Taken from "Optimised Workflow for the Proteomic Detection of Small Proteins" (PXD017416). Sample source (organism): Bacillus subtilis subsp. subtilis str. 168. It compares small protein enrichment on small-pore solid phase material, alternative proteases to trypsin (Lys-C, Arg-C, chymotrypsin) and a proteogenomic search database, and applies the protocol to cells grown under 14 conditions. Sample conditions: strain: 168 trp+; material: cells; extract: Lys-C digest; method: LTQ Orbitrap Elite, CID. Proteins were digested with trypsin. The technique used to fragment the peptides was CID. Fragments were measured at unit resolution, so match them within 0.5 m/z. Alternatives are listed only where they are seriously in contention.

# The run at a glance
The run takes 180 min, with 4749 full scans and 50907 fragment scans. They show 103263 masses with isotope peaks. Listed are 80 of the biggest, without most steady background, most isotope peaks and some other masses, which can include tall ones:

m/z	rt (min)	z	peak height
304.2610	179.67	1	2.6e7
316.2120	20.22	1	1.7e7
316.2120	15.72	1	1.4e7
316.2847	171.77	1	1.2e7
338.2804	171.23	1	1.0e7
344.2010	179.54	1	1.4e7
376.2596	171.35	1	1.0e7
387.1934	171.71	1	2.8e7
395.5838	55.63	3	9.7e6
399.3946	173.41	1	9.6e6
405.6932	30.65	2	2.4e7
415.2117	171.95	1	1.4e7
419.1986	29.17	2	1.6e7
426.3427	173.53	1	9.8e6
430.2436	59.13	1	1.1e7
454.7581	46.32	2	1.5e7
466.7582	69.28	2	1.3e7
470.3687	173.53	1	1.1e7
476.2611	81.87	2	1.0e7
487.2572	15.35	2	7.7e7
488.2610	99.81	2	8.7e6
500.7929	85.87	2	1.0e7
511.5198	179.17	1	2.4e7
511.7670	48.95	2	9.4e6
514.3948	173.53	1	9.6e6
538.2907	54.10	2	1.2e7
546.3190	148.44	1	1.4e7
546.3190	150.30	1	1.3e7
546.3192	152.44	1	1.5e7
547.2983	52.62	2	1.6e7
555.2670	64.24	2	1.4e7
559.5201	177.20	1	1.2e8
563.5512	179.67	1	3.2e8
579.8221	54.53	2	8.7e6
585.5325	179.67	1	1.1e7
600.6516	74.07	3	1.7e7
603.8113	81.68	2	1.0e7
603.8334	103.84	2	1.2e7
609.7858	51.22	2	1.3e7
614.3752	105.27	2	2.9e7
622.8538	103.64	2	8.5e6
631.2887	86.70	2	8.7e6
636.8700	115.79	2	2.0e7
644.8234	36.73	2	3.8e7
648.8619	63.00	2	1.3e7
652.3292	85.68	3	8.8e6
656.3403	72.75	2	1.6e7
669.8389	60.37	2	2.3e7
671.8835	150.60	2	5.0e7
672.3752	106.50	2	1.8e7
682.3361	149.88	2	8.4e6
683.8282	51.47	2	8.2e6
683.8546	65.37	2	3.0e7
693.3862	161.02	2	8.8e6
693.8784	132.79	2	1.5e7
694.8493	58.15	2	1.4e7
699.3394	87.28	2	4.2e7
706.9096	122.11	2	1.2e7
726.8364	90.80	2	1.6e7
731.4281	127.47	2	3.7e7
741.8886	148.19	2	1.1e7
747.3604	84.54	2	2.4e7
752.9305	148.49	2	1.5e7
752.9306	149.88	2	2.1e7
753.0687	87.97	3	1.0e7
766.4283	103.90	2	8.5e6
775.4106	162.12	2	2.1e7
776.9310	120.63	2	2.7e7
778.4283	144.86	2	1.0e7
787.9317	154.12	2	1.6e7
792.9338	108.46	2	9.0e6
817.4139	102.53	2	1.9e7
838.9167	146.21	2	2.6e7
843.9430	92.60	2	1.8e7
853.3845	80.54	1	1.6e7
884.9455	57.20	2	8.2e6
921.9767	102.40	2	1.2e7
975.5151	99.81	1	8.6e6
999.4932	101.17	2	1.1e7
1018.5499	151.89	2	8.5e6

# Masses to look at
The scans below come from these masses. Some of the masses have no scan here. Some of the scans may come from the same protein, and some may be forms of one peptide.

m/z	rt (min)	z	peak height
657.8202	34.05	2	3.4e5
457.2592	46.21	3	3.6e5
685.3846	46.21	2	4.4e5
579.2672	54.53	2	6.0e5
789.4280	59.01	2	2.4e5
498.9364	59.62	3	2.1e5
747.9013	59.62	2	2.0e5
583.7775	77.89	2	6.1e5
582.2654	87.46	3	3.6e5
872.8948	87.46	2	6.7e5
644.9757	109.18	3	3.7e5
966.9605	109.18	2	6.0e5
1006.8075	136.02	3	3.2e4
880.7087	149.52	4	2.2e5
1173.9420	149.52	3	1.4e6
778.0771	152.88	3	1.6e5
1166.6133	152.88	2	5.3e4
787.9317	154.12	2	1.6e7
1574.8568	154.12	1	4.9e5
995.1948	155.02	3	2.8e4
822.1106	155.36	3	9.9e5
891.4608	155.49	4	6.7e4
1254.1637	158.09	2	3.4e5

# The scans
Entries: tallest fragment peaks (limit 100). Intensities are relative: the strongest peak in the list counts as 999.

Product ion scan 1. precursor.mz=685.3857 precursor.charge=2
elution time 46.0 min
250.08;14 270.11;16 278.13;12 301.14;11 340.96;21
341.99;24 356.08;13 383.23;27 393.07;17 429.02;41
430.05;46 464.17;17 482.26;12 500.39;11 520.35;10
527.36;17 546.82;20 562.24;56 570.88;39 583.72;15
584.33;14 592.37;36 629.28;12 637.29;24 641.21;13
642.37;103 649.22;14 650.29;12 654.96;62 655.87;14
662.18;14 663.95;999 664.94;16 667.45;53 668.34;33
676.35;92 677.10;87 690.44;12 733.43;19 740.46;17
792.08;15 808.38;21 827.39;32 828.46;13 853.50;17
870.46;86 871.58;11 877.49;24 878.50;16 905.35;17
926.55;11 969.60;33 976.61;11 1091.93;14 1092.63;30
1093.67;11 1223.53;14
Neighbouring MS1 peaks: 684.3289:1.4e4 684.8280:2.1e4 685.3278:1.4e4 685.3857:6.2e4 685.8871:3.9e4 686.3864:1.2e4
Candidate sequences: {"SVTLVHK[+43.0058]GNIMK": "90%"}
Source protein: Isocitrate dehydrogenase [NADP] (icd, P39126)
Assignments: 383.23 b4-H2O+; 546.82 b10++; 562.24 y5+; 592.37 y10++; 637.29 b6+; 676.35 prec-H2O++; 808.38 b7+; 870.46 y7+; 871.58 y7+ M+1; 969.60 y8+; 1092.63 b10+; 1093.67 b10+ M+1

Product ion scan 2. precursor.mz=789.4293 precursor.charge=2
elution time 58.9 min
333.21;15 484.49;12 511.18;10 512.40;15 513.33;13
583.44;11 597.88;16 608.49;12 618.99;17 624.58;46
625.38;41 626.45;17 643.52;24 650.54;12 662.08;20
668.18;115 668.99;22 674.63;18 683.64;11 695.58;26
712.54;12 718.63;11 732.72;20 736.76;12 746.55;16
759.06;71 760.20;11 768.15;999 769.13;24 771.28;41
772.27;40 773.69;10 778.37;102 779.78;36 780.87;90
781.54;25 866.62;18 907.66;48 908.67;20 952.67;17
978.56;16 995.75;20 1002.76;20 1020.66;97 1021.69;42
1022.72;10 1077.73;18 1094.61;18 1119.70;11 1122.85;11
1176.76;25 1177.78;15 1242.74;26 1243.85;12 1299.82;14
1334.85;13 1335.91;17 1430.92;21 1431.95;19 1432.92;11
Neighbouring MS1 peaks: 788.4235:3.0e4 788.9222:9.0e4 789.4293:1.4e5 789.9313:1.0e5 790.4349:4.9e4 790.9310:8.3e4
Candidate sequences: {"VLEAAVEK[+43.0058]AYKGEK": "30%", "LESAGVIESRSLGMK at M+1": "10%"}
Another sequence also explains some of the peaks.
Source protein: Isocitrate dehydrogenase [NADP] (icd, P39126), if the peptide is right
Assignments, assuming the first: 624.58 y5+; 695.58 y6+

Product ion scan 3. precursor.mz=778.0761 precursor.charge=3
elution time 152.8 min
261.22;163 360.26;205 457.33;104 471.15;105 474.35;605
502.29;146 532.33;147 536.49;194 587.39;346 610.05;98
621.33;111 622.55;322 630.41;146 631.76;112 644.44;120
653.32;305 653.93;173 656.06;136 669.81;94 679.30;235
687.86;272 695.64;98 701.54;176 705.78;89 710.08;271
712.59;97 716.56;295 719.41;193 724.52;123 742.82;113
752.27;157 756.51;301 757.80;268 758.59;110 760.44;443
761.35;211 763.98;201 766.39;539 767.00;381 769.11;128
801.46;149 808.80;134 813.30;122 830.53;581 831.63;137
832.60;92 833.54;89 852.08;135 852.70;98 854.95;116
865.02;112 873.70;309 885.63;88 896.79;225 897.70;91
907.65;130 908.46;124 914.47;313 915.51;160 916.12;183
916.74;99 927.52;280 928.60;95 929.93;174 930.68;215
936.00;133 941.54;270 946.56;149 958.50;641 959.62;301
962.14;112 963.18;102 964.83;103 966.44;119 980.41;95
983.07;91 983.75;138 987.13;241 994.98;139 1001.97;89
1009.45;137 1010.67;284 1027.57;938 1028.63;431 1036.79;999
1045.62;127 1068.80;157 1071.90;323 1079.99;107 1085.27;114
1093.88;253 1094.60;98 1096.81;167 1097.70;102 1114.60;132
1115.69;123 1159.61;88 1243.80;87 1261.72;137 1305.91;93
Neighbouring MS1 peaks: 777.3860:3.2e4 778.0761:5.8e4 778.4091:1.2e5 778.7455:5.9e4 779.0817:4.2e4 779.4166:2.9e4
Candidate sequences: {"GSEEVQK[+43.0058]LISFLQNELNVNK": "90%"}
Source protein: Isocitrate dehydrogenase [NADP] (icd, P39126)
Assignments: 261.22 y2+; 360.26 y3+; 457.33 y4-NH3+; 474.35 y4+; 502.29 b5+; 536.49 y9++; 587.39 y5+; 610.05 y10++; 622.55 b11-H2O++; 630.41 b6+; 653.32 y11++; 687.86 b12++; 710.08 y12++; 716.56 y6+; 766.39 y13++; 801.46 b7+; 830.53 y7+; 831.63 y7+ M+1; 852.08 y14++; 873.70 b15++; 914.47 b8+; 915.51 b8+ M+1; 916.12 y15++; 941.54 y8-NH3+; 958.50 y8+; 959.62 y8+ M+1; 987.13 b17++; 1027.57 b9+; 1028.63 b9+ M+1; 1036.79 b18++; 1093.88 b19++; 1094.60 y18++; 1114.60 b10+; 1261.72 b11+

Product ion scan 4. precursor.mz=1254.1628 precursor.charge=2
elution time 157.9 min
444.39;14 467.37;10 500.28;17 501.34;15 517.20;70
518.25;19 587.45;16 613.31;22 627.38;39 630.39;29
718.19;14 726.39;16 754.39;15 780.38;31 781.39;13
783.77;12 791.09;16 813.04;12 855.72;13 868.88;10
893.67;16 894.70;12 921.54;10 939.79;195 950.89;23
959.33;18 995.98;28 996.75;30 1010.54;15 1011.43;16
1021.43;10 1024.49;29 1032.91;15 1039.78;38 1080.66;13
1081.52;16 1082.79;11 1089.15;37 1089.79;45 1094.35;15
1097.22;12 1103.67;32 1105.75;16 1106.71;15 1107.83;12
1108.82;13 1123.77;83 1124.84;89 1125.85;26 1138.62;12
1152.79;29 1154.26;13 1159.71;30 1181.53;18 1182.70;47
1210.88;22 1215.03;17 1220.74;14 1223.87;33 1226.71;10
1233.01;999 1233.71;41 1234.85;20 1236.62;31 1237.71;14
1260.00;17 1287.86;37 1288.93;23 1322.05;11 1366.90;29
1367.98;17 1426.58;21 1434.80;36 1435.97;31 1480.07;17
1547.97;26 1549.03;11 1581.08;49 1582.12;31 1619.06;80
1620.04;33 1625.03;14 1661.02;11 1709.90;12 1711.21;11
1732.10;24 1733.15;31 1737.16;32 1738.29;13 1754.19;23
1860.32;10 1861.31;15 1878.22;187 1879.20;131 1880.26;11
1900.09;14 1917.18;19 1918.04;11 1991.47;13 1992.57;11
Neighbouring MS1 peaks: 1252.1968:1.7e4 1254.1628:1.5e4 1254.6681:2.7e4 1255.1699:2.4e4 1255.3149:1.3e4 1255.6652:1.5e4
Candidate sequences: {"[+43.0058]-TGEWLPAETLDVIREYFIAIK": "80%"}
Source protein: Isocitrate dehydrogenase [NADP] (icd, P39126), if the peptide is right
Assignments: 517.20 b4+; 518.25 b4+ M+1; 630.39 b5+; 780.38 b7-H2O+; 781.39 b7-H2O+ M+1; 939.79 y16++; 1039.78 y8+; 1123.77 b10-H2O+; 1124.84 b19++; 1152.79 y9+; 1366.90 y11+; 1367.98 y11+ M+1; 1581.08 y13+; 1582.12 y13+ M+1; 1737.16 b15-NH3+; 1738.29 b15-NH3+ M+1; 1754.19 b15+; 1878.22 y16+; 1879.20 y16+ M+1

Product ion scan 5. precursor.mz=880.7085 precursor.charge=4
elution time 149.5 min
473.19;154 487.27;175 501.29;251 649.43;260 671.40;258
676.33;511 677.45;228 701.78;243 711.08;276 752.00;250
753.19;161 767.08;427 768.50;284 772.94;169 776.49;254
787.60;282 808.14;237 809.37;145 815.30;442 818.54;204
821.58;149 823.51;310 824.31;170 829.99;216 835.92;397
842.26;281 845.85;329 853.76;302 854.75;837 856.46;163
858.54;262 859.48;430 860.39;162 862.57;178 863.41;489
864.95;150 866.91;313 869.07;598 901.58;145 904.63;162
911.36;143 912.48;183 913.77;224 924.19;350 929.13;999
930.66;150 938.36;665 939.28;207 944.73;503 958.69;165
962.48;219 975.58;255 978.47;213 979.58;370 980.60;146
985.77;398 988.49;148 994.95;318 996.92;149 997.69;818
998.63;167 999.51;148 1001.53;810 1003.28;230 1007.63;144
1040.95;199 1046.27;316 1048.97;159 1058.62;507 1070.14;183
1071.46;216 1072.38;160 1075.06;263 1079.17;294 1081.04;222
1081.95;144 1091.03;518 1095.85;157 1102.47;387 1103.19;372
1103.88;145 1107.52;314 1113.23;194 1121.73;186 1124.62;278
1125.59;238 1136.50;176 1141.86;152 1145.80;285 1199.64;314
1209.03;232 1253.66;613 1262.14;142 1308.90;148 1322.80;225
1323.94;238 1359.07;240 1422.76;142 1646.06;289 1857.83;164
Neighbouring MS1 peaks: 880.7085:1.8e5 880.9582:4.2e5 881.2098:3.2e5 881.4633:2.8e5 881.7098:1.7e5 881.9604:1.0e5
Candidate sequences: {"ITVSNGVLNVPNNPIIPFIEGDGTGPDIWNAASK": "90%"}
Source protein: Isocitrate dehydrogenase [NADP] (icd, P39126)
Assignments: 473.19 y5-NH3+; 671.40 b7+; 676.33 y6+; 677.45 y6+ M+1; 904.63 y8+; 938.36 y18++; 979.58 b10-H2O+; 994.95 y19++; 997.69 b10+; 998.63 b10+ M+1; 1001.53 y9+; 1058.62 y10+; 1262.14 y24++; 1308.90 b26++; 1322.80 b13+; 1422.76 b28++; 1646.06 b16+

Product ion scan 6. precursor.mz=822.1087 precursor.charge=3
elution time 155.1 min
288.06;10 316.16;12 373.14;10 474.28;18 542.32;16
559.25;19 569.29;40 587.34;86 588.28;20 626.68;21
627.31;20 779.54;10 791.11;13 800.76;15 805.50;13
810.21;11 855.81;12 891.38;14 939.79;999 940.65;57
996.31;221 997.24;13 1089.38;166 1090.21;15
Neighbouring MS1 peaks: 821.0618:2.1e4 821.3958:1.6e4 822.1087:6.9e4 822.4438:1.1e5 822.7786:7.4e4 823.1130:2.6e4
Candidate sequences: {"TGEWLPAETLDVIREYFIAIK": "90%"}
Source protein: Isocitrate dehydrogenase [NADP] (icd, P39126)
Assignments: 569.29 b5-H2O+; 587.34 b5+; 588.28 b5+ M+1; 939.79 y16++; 996.31 y17++; 1089.38 y18++

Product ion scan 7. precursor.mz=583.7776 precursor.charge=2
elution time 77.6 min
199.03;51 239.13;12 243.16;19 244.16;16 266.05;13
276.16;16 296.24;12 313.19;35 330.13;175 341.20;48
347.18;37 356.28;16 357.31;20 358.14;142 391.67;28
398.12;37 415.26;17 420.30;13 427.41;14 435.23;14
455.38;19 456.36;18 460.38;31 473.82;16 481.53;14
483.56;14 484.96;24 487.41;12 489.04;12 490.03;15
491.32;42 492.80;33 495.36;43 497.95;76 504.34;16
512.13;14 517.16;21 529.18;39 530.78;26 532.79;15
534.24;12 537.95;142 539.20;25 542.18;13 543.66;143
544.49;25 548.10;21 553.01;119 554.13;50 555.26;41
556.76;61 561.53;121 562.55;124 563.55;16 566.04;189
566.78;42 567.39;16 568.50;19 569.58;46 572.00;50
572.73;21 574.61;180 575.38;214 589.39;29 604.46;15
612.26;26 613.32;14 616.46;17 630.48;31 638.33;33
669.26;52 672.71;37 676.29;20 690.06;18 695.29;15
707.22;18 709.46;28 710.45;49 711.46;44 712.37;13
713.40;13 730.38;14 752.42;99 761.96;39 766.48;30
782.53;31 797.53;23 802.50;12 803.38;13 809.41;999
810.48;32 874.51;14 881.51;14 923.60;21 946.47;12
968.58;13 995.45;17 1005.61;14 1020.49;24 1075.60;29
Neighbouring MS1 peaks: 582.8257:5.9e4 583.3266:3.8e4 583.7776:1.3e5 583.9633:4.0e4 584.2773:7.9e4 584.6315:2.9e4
Candidate sequences: {"[+57.0215]-NWGYELAEK": "65%"}
Source protein: Isocitrate dehydrogenase [NADP] (icd, P39126), if the peptide is right
Assignments: 330.13 a2+ or y3-NH3+; 341.20 b2-NH3+; 347.18 y3+; 358.14 b2+; 398.12 b3-NH3+; 460.38 y4+; 574.61 prec-H2O++; 589.39 y5+; 752.42 y6+; 809.41 y7+; 810.48 y7+ M+1; 1020.49 b8+

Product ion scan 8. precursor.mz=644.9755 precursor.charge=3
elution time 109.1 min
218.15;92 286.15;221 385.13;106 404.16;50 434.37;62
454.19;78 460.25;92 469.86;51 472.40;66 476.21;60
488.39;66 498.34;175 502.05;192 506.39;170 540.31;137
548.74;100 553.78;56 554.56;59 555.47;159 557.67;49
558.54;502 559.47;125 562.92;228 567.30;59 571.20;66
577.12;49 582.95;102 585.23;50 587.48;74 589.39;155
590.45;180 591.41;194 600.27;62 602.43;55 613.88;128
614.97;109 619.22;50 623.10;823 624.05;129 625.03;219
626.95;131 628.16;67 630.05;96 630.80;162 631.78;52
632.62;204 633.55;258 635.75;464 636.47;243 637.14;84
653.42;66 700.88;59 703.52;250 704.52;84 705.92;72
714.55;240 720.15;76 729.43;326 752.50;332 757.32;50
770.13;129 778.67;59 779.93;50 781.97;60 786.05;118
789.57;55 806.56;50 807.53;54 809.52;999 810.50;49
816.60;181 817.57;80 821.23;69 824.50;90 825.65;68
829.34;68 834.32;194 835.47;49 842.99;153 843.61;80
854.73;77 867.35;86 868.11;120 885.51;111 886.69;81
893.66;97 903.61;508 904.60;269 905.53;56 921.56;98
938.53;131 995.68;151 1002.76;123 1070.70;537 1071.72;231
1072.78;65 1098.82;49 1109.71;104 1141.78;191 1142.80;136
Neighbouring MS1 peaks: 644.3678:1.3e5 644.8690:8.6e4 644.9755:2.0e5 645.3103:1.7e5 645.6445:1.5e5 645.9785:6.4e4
Candidate sequences: {"FTEGAFK[+43.0058]NWGYELAEK": "90%"}
Source protein: Isocitrate dehydrogenase [NADP] (icd, P39126)
Assignments: 460.25 y4+; 469.86 b8++; 498.34 y8++; 506.39 b5+; 555.47 y9++; 562.92 b9++; 589.39 y5+; 591.41 b10++; 653.42 b6+; 714.55 y11++; 752.50 y6+; 778.67 y13++; 809.52 y7+; 810.50 y7+ M+1; 824.50 b7+; 829.34 b14++; 842.99 y14++; 893.66 y15++; 938.53 b8+; 995.68 y8+; 1109.71 y9+

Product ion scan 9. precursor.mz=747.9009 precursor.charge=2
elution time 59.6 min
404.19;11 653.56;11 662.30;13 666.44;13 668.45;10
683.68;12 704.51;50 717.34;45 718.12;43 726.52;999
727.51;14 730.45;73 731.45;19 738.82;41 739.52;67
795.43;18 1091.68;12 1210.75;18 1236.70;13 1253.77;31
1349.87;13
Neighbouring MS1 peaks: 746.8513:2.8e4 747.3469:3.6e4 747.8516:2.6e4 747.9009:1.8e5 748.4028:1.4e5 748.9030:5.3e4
Candidate sequences: {"[+43.0058]-KITWKEVYAGEK": "20%", "K[+43.0058]ITWKEVYAGEK": "10%", "KITWK[+43.0058]EVYAGEK": "5%"}
Same sequence; the site is what is uncertain.
Source protein: Isocitrate dehydrogenase [NADP] (icd, P39126), if the peptide is right
Assignments, assuming the first: 738.82 prec-H2O++

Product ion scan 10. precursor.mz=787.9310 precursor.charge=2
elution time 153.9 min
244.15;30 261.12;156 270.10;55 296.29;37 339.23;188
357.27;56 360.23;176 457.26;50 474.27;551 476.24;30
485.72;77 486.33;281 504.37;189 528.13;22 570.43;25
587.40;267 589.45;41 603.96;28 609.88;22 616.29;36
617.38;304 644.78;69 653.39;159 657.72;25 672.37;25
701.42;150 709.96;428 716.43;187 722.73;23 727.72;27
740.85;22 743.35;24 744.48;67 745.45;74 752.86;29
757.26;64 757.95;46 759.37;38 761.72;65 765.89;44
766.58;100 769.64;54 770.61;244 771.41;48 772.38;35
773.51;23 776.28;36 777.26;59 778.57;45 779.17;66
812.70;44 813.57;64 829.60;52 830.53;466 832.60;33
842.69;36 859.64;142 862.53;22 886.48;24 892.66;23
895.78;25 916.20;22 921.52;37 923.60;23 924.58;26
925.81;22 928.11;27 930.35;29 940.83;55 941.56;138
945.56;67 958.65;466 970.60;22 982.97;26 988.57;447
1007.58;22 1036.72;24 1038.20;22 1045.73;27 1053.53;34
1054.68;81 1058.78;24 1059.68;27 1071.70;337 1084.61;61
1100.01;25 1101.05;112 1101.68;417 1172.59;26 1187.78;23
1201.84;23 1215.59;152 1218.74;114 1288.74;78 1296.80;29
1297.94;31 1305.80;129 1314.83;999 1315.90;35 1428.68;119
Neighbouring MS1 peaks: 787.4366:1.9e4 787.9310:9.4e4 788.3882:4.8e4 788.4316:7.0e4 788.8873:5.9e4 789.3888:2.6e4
Relative to scan 3, the neutral mass is about 757.36 Da lighter. Recurring here: that scan's y3+, y4+, y5+, y6+, y7+, y8+, y11++ and y12++. Moved by the same mass: that scan's b10+ to 357.27 (b3+ here), b11+ to 504.37 (b4+ here).
Candidate sequences: {"[+43.0058]-LISFLQNELNVNK": "90%"}
Source protein: Isocitrate dehydrogenase [NADP] (icd, P39126)
Assignments: 261.12 y2+; 339.23 b3-H2O+; 357.27 b3+; 360.23 y3+; 474.27 y4+; 486.33 b4-H2O+; 504.37 b4+; 570.43 y5-NH3+; 587.40 y5+; 589.45 a5+; 617.38 b5+; 653.39 y11++; 709.96 y12++; 716.43 y6+; 745.45 b6+; 813.57 y7-NH3+; 830.53 y7+; 859.64 b7+; 941.56 y8-NH3+; 958.65 y8+; 970.60 b8-H2O+; 988.57 b8+; 1054.68 y9-NH3+; 1071.70 y9+; 1084.61 b9-NH3+; 1101.68 b9+; 1215.59 b10+; 1218.74 y10+; 1288.74 y11-NH3+; 1296.80 b11-H2O+; 1305.80 y11+; 1314.83 b11+; 1315.90 b11+ M+1; 1428.68 b12+

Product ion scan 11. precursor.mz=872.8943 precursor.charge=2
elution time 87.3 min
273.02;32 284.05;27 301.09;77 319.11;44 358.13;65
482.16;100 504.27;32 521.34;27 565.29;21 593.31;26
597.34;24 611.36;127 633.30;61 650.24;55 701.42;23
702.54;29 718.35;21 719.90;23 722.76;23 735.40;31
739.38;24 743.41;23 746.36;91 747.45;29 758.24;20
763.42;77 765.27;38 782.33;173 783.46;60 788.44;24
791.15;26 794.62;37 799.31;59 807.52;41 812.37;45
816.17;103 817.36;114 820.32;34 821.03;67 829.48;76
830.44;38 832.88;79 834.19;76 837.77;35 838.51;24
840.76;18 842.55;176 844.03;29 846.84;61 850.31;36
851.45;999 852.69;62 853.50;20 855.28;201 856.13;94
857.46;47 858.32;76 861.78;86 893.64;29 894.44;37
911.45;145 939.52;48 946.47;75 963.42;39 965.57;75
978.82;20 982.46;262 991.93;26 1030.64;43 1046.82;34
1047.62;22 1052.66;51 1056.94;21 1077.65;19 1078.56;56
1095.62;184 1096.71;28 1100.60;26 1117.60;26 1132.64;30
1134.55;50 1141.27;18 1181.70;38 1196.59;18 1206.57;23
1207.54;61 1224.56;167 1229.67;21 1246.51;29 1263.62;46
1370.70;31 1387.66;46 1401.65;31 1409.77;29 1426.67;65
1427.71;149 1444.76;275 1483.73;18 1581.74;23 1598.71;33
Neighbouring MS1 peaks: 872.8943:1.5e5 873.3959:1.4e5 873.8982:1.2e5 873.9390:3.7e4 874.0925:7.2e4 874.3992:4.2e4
Candidate sequences: {"NWGYELAEK[+43.0058]EYGDK": "90%"}
Source protein: Isocitrate dehydrogenase [NADP] (icd, P39126)
Assignments: 273.02 a2+; 284.05 b2-NH3+; 319.11 y3+; 358.13 b3+; 482.16 y4+; 504.27 b4-NH3+; 521.34 b4+; 593.31 y5-H2O+; 611.36 y5+; 633.30 b5-NH3+; 650.24 b5+; 735.40 a6+; 746.36 b6-NH3+; 747.45 b6-NH3+ M+1; 763.42 b6+; 765.27 y6-NH3+; 782.33 y6+; 783.46 y6+ M+1; 816.17 y13++; 817.36 b7-NH3+; 894.44 y7-NH3+; 911.45 y7+; 946.47 b8-NH3+; 963.42 b8+; 982.46 y8+; 1077.65 y9-H2O+; 1078.56 y9-NH3+; 1095.62 y9+; 1096.71 y9+ M+1; 1117.60 b9-NH3+; 1134.55 b9+; 1206.57 y10-H2O+; 1207.54 y10-NH3+; 1224.56 y10+; 1246.51 b10-NH3+; 1263.62 b10+; 1370.70 y11-NH3+; 1387.66 y11+; 1427.71 y12-NH3+; 1444.76 y12+; 1483.73 b12+; 1581.74 b13-NH3+; 1598.71 b13+

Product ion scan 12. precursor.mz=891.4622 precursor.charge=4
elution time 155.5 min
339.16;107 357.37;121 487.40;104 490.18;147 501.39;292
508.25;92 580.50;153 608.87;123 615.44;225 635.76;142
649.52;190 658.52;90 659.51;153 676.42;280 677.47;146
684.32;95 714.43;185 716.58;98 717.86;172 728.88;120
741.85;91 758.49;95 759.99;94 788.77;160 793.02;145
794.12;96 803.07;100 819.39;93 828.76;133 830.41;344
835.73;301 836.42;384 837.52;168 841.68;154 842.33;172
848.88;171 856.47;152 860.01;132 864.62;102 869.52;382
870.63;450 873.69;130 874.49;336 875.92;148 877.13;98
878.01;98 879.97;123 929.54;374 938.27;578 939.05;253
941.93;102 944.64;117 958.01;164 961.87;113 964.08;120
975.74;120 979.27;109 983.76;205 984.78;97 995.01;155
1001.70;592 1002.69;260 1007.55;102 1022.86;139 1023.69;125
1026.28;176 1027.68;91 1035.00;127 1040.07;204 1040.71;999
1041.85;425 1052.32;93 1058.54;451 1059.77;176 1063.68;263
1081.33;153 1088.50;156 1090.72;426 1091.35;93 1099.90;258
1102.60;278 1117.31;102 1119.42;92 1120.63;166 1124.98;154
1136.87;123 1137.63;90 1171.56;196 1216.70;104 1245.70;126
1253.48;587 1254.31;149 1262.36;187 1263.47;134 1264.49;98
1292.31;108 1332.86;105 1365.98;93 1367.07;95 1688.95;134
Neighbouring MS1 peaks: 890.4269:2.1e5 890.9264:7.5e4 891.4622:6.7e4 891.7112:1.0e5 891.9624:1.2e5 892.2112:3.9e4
Candidate sequences: {"[+43.0058]-ITVSNGVLNVPNNPIIPFIEGDGTGPDIWNAASK": "40%"}
Source protein: Isocitrate dehydrogenase [NADP] (icd, P39126), if the peptide is right
Assignments: 357.37 b3+; 501.39 y9++; 580.50 y11++; 608.87 y12++; 615.44 b6+; 676.42 y6+; 677.47 y6+ M+1; 714.43 b7+; 938.27 y18++; 1001.70 y9+; 1002.69 y9+ M+1; 1040.71 b10+; 1041.85 b10+ M+1; 1058.54 y10+; 1088.50 b20++; 1090.72 y21-H2O++; 1099.90 y21++; 1216.70 y12+; 1253.48 b24++; 1262.36 y24++; 1688.95 b16+

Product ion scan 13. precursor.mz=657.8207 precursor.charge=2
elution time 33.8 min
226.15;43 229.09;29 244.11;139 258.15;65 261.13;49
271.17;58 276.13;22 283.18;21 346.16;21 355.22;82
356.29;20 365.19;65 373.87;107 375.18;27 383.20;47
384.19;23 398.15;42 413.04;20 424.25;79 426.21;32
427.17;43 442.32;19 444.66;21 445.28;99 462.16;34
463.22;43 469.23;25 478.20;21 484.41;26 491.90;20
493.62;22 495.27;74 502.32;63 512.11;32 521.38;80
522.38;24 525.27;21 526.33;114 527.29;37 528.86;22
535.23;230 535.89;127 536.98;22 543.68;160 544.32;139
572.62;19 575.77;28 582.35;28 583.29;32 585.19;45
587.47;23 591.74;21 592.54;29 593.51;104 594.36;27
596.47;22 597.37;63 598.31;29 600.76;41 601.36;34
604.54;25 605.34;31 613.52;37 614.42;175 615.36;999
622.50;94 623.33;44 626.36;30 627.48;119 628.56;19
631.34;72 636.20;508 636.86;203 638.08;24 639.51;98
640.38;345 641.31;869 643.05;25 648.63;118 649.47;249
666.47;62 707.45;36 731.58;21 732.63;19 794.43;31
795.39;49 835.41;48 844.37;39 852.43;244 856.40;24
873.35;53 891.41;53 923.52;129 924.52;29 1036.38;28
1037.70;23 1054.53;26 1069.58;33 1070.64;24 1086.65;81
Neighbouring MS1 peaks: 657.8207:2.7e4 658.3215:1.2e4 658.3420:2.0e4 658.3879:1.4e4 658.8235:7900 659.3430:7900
Candidate sequences: {"EVYAGEK[+43.0058]AYNK": "90%"}
Source protein: Isocitrate dehydrogenase [NADP] (icd, P39126)
Assignments: 229.09 b2+; 244.11 y2-NH3+; 261.13 y2+; 424.25 y3+; 445.28 b4-H2O+; 463.22 b4+; 495.27 y4+; 502.32 b5-H2O+; 593.51 y10++; 631.34 b6-H2O+; 666.47 y5+; 795.39 y6+; 852.43 y7+; 891.41 b8+; 923.52 y8+; 924.52 y8+ M+1; 1054.53 b9+; 1069.58 y9-NH3+; 1070.64 y9-NH3+ M+1; 1086.65 y9+

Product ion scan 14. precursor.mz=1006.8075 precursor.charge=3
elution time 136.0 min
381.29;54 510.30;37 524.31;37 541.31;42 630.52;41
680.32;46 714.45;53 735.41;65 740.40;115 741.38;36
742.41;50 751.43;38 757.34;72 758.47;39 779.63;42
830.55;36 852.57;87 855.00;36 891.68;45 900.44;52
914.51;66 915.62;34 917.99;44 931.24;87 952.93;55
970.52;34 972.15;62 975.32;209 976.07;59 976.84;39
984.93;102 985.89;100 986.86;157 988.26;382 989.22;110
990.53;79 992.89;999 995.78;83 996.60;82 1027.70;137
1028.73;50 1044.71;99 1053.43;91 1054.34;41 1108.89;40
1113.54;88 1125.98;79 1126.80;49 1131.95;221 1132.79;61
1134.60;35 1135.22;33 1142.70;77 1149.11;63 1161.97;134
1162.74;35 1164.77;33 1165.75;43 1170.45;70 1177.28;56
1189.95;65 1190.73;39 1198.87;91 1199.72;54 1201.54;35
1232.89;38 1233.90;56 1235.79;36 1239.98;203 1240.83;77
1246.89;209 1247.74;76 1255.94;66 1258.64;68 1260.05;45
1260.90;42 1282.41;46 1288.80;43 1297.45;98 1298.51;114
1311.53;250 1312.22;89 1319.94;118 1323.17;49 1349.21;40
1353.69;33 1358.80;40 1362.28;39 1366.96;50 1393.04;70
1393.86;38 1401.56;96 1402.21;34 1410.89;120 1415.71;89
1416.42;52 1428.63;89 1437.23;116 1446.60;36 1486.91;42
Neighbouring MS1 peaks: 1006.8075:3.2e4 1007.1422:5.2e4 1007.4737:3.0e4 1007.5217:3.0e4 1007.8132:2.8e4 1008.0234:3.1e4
Candidate sequences: {"[+43.0058]-RPEDTDMVIFRENTEDIYAGIEYAK": "80%"}
Source protein: Isocitrate dehydrogenase [NADP] (icd, P39126), if the peptide is right
Assignments: 381.29 y3+; 510.30 y4+; 541.31 b4+; 680.32 y6+; 740.40 b6-NH3+; 741.38 b6-NH3+ M+1; 751.43 y7+; 757.34 b6+; 758.47 b6+ M+1; 914.51 y8+; 915.62 y8+ M+1; 988.26 b16-NH3++; 1027.70 y9+; 1028.73 y9+ M+1; 1053.43 b17++; 1131.95 y19++; 1134.60 b18++; 1142.70 y10+; 1198.87 b20++; 1239.98 y21++; 1297.45 y22++; 1319.94 b22++

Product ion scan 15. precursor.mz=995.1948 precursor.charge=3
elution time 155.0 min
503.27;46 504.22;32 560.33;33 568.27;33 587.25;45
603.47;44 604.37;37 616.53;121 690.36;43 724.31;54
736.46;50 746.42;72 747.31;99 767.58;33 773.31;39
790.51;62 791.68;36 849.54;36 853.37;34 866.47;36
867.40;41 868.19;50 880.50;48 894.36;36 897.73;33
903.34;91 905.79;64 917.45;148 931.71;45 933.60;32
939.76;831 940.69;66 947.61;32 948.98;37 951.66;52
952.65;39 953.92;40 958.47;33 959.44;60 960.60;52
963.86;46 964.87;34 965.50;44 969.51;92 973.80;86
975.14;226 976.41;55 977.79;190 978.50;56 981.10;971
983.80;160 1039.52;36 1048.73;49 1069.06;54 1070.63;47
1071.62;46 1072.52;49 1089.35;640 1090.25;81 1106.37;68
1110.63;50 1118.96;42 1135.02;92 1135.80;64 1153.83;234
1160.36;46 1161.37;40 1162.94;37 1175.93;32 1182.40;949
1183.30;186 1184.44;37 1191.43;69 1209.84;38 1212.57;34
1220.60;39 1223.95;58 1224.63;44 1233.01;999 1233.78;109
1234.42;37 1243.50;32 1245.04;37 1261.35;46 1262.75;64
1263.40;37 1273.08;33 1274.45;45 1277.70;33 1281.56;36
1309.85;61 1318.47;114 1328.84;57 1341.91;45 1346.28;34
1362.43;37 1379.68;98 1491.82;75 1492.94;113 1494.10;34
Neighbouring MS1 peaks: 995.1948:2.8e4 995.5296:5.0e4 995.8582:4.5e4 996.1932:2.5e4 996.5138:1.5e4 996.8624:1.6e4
Candidate sequences: {"[+43.0058]-AYNKTGEWLPAETLDVIREYFIAIK": "30%", "AYNK[+43.0058]TGEWLPAETLDVIREYFIAIK": "10%"}
Same sequence; the site is what is uncertain.
Source protein: Isocitrate dehydrogenase [NADP] (icd, P39126), if the peptide is right
Assignments, assuming the first: 939.76 y16++; 1039.52 y8+; 1089.35 y18++; 1153.83 y19++; 1182.40 y20++; 1233.01 y21++

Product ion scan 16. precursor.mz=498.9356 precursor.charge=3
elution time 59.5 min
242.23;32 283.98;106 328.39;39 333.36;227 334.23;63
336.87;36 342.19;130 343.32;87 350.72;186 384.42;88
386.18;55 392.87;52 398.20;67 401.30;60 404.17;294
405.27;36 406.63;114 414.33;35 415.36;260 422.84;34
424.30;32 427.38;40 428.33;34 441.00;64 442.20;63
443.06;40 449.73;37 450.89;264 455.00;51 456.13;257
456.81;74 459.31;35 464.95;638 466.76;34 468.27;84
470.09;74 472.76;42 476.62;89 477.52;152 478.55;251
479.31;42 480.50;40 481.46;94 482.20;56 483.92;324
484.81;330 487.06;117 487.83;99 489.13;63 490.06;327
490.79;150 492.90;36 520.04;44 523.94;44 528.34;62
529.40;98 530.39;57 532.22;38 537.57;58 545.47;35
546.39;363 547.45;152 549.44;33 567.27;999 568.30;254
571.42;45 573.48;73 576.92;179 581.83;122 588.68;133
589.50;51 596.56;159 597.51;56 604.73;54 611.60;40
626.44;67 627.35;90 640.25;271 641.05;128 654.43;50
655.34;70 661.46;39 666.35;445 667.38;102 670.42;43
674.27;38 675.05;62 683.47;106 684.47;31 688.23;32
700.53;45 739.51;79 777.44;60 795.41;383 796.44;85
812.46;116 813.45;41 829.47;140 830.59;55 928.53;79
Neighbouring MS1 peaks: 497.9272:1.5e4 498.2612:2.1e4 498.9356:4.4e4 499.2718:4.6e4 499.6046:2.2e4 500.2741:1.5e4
Candidate sequences: {"KITWK[+43.0058]EVYAGEK": "90%"}
Source protein: Isocitrate dehydrogenase [NADP] (icd, P39126)
Assignments: 242.23 b2+; 350.72 b5++; 386.18 y4-H2O+; 398.20 y7++; 404.17 y4+; 405.27 y4+ M+1; 415.36 b6++; 464.95 b7++; 483.92 y8++; 529.40 b4+; 546.39 b8++; 567.27 y5+; 568.30 y5+ M+1; 576.92 y9++; 581.83 b9++; 627.35 y10++; 666.35 y6+; 667.38 y6+ M+1; 795.41 y7+; 796.44 y7+ M+1; 829.47 b6+; 830.59 b6+ M+1; 928.53 b7+

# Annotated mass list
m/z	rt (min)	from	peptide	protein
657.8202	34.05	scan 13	EVYAGEK[+43.0058]AYNK	icd
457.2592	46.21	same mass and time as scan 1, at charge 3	SVTLVHK[+43.0058]GNIMK	icd
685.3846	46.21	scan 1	SVTLVHK[+43.0058]GNIMK	icd
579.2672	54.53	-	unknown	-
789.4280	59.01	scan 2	VLEAAVEK[+43.0058]AYKGEK (only a guess)	icd, if the peptide is right
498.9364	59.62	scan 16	KITWK[+43.0058]EVYAGEK	icd
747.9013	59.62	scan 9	[+43.0058]-KITWKEVYAGEK (only a guess)	icd, if the peptide is right
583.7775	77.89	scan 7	[+57.0215]-NWGYELAEK (uncertain)	icd, if the peptide is right
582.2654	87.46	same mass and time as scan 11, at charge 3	NWGYELAEK[+43.0058]EYGDK	icd
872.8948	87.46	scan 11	NWGYELAEK[+43.0058]EYGDK	icd
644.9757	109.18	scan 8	FTEGAFK[+43.0058]NWGYELAEK	icd
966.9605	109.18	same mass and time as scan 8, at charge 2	FTEGAFK[+43.0058]NWGYELAEK	icd
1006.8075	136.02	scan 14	[+43.0058]-RPEDTDMVIFRENTEDIYAGIEYAK (uncertain)	icd, if the peptide is right
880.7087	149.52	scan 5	ITVSNGVLNVPNNPIIPFIEGDGTGPDIWNAASK	icd
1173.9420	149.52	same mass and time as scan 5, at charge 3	ITVSNGVLNVPNNPIIPFIEGDGTGPDIWNAASK	icd
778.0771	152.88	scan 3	GSEEVQK[+43.0058]LISFLQNELNVNK	icd
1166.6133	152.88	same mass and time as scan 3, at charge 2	GSEEVQK[+43.0058]LISFLQNELNVNK	icd
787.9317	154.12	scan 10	[+43.0058]-LISFLQNELNVNK	icd
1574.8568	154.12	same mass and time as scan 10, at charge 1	[+43.0058]-LISFLQNELNVNK	icd
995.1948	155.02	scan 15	[+43.0058]-AYNKTGEWLPAETLDVIREYFIAIK (only a guess)	icd, if the peptide is right
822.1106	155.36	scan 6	TGEWLPAETLDVIREYFIAIK	icd
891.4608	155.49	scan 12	[+43.0058]-ITVSNGVLNVPNNPIIPFIEGDGTGPDIWNAASK (only a guess)	icd, if the peptide is right
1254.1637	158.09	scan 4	[+43.0058]-TGEWLPAETLDVIREYFIAIK (uncertain)	icd, if the peptide is right

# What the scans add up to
- Scans 1, 3, 5, 6, 8, 10, 11, 13 and 16: 9 peptides of Isocitrate dehydrogenase [NADP] (icd, P39126). These scans cover residues 7-40, 55-91, 159-178 and 215-247 of its 423 residues. Scans 2, 4, 7, 9, 12, 14 and 15 may belong here too.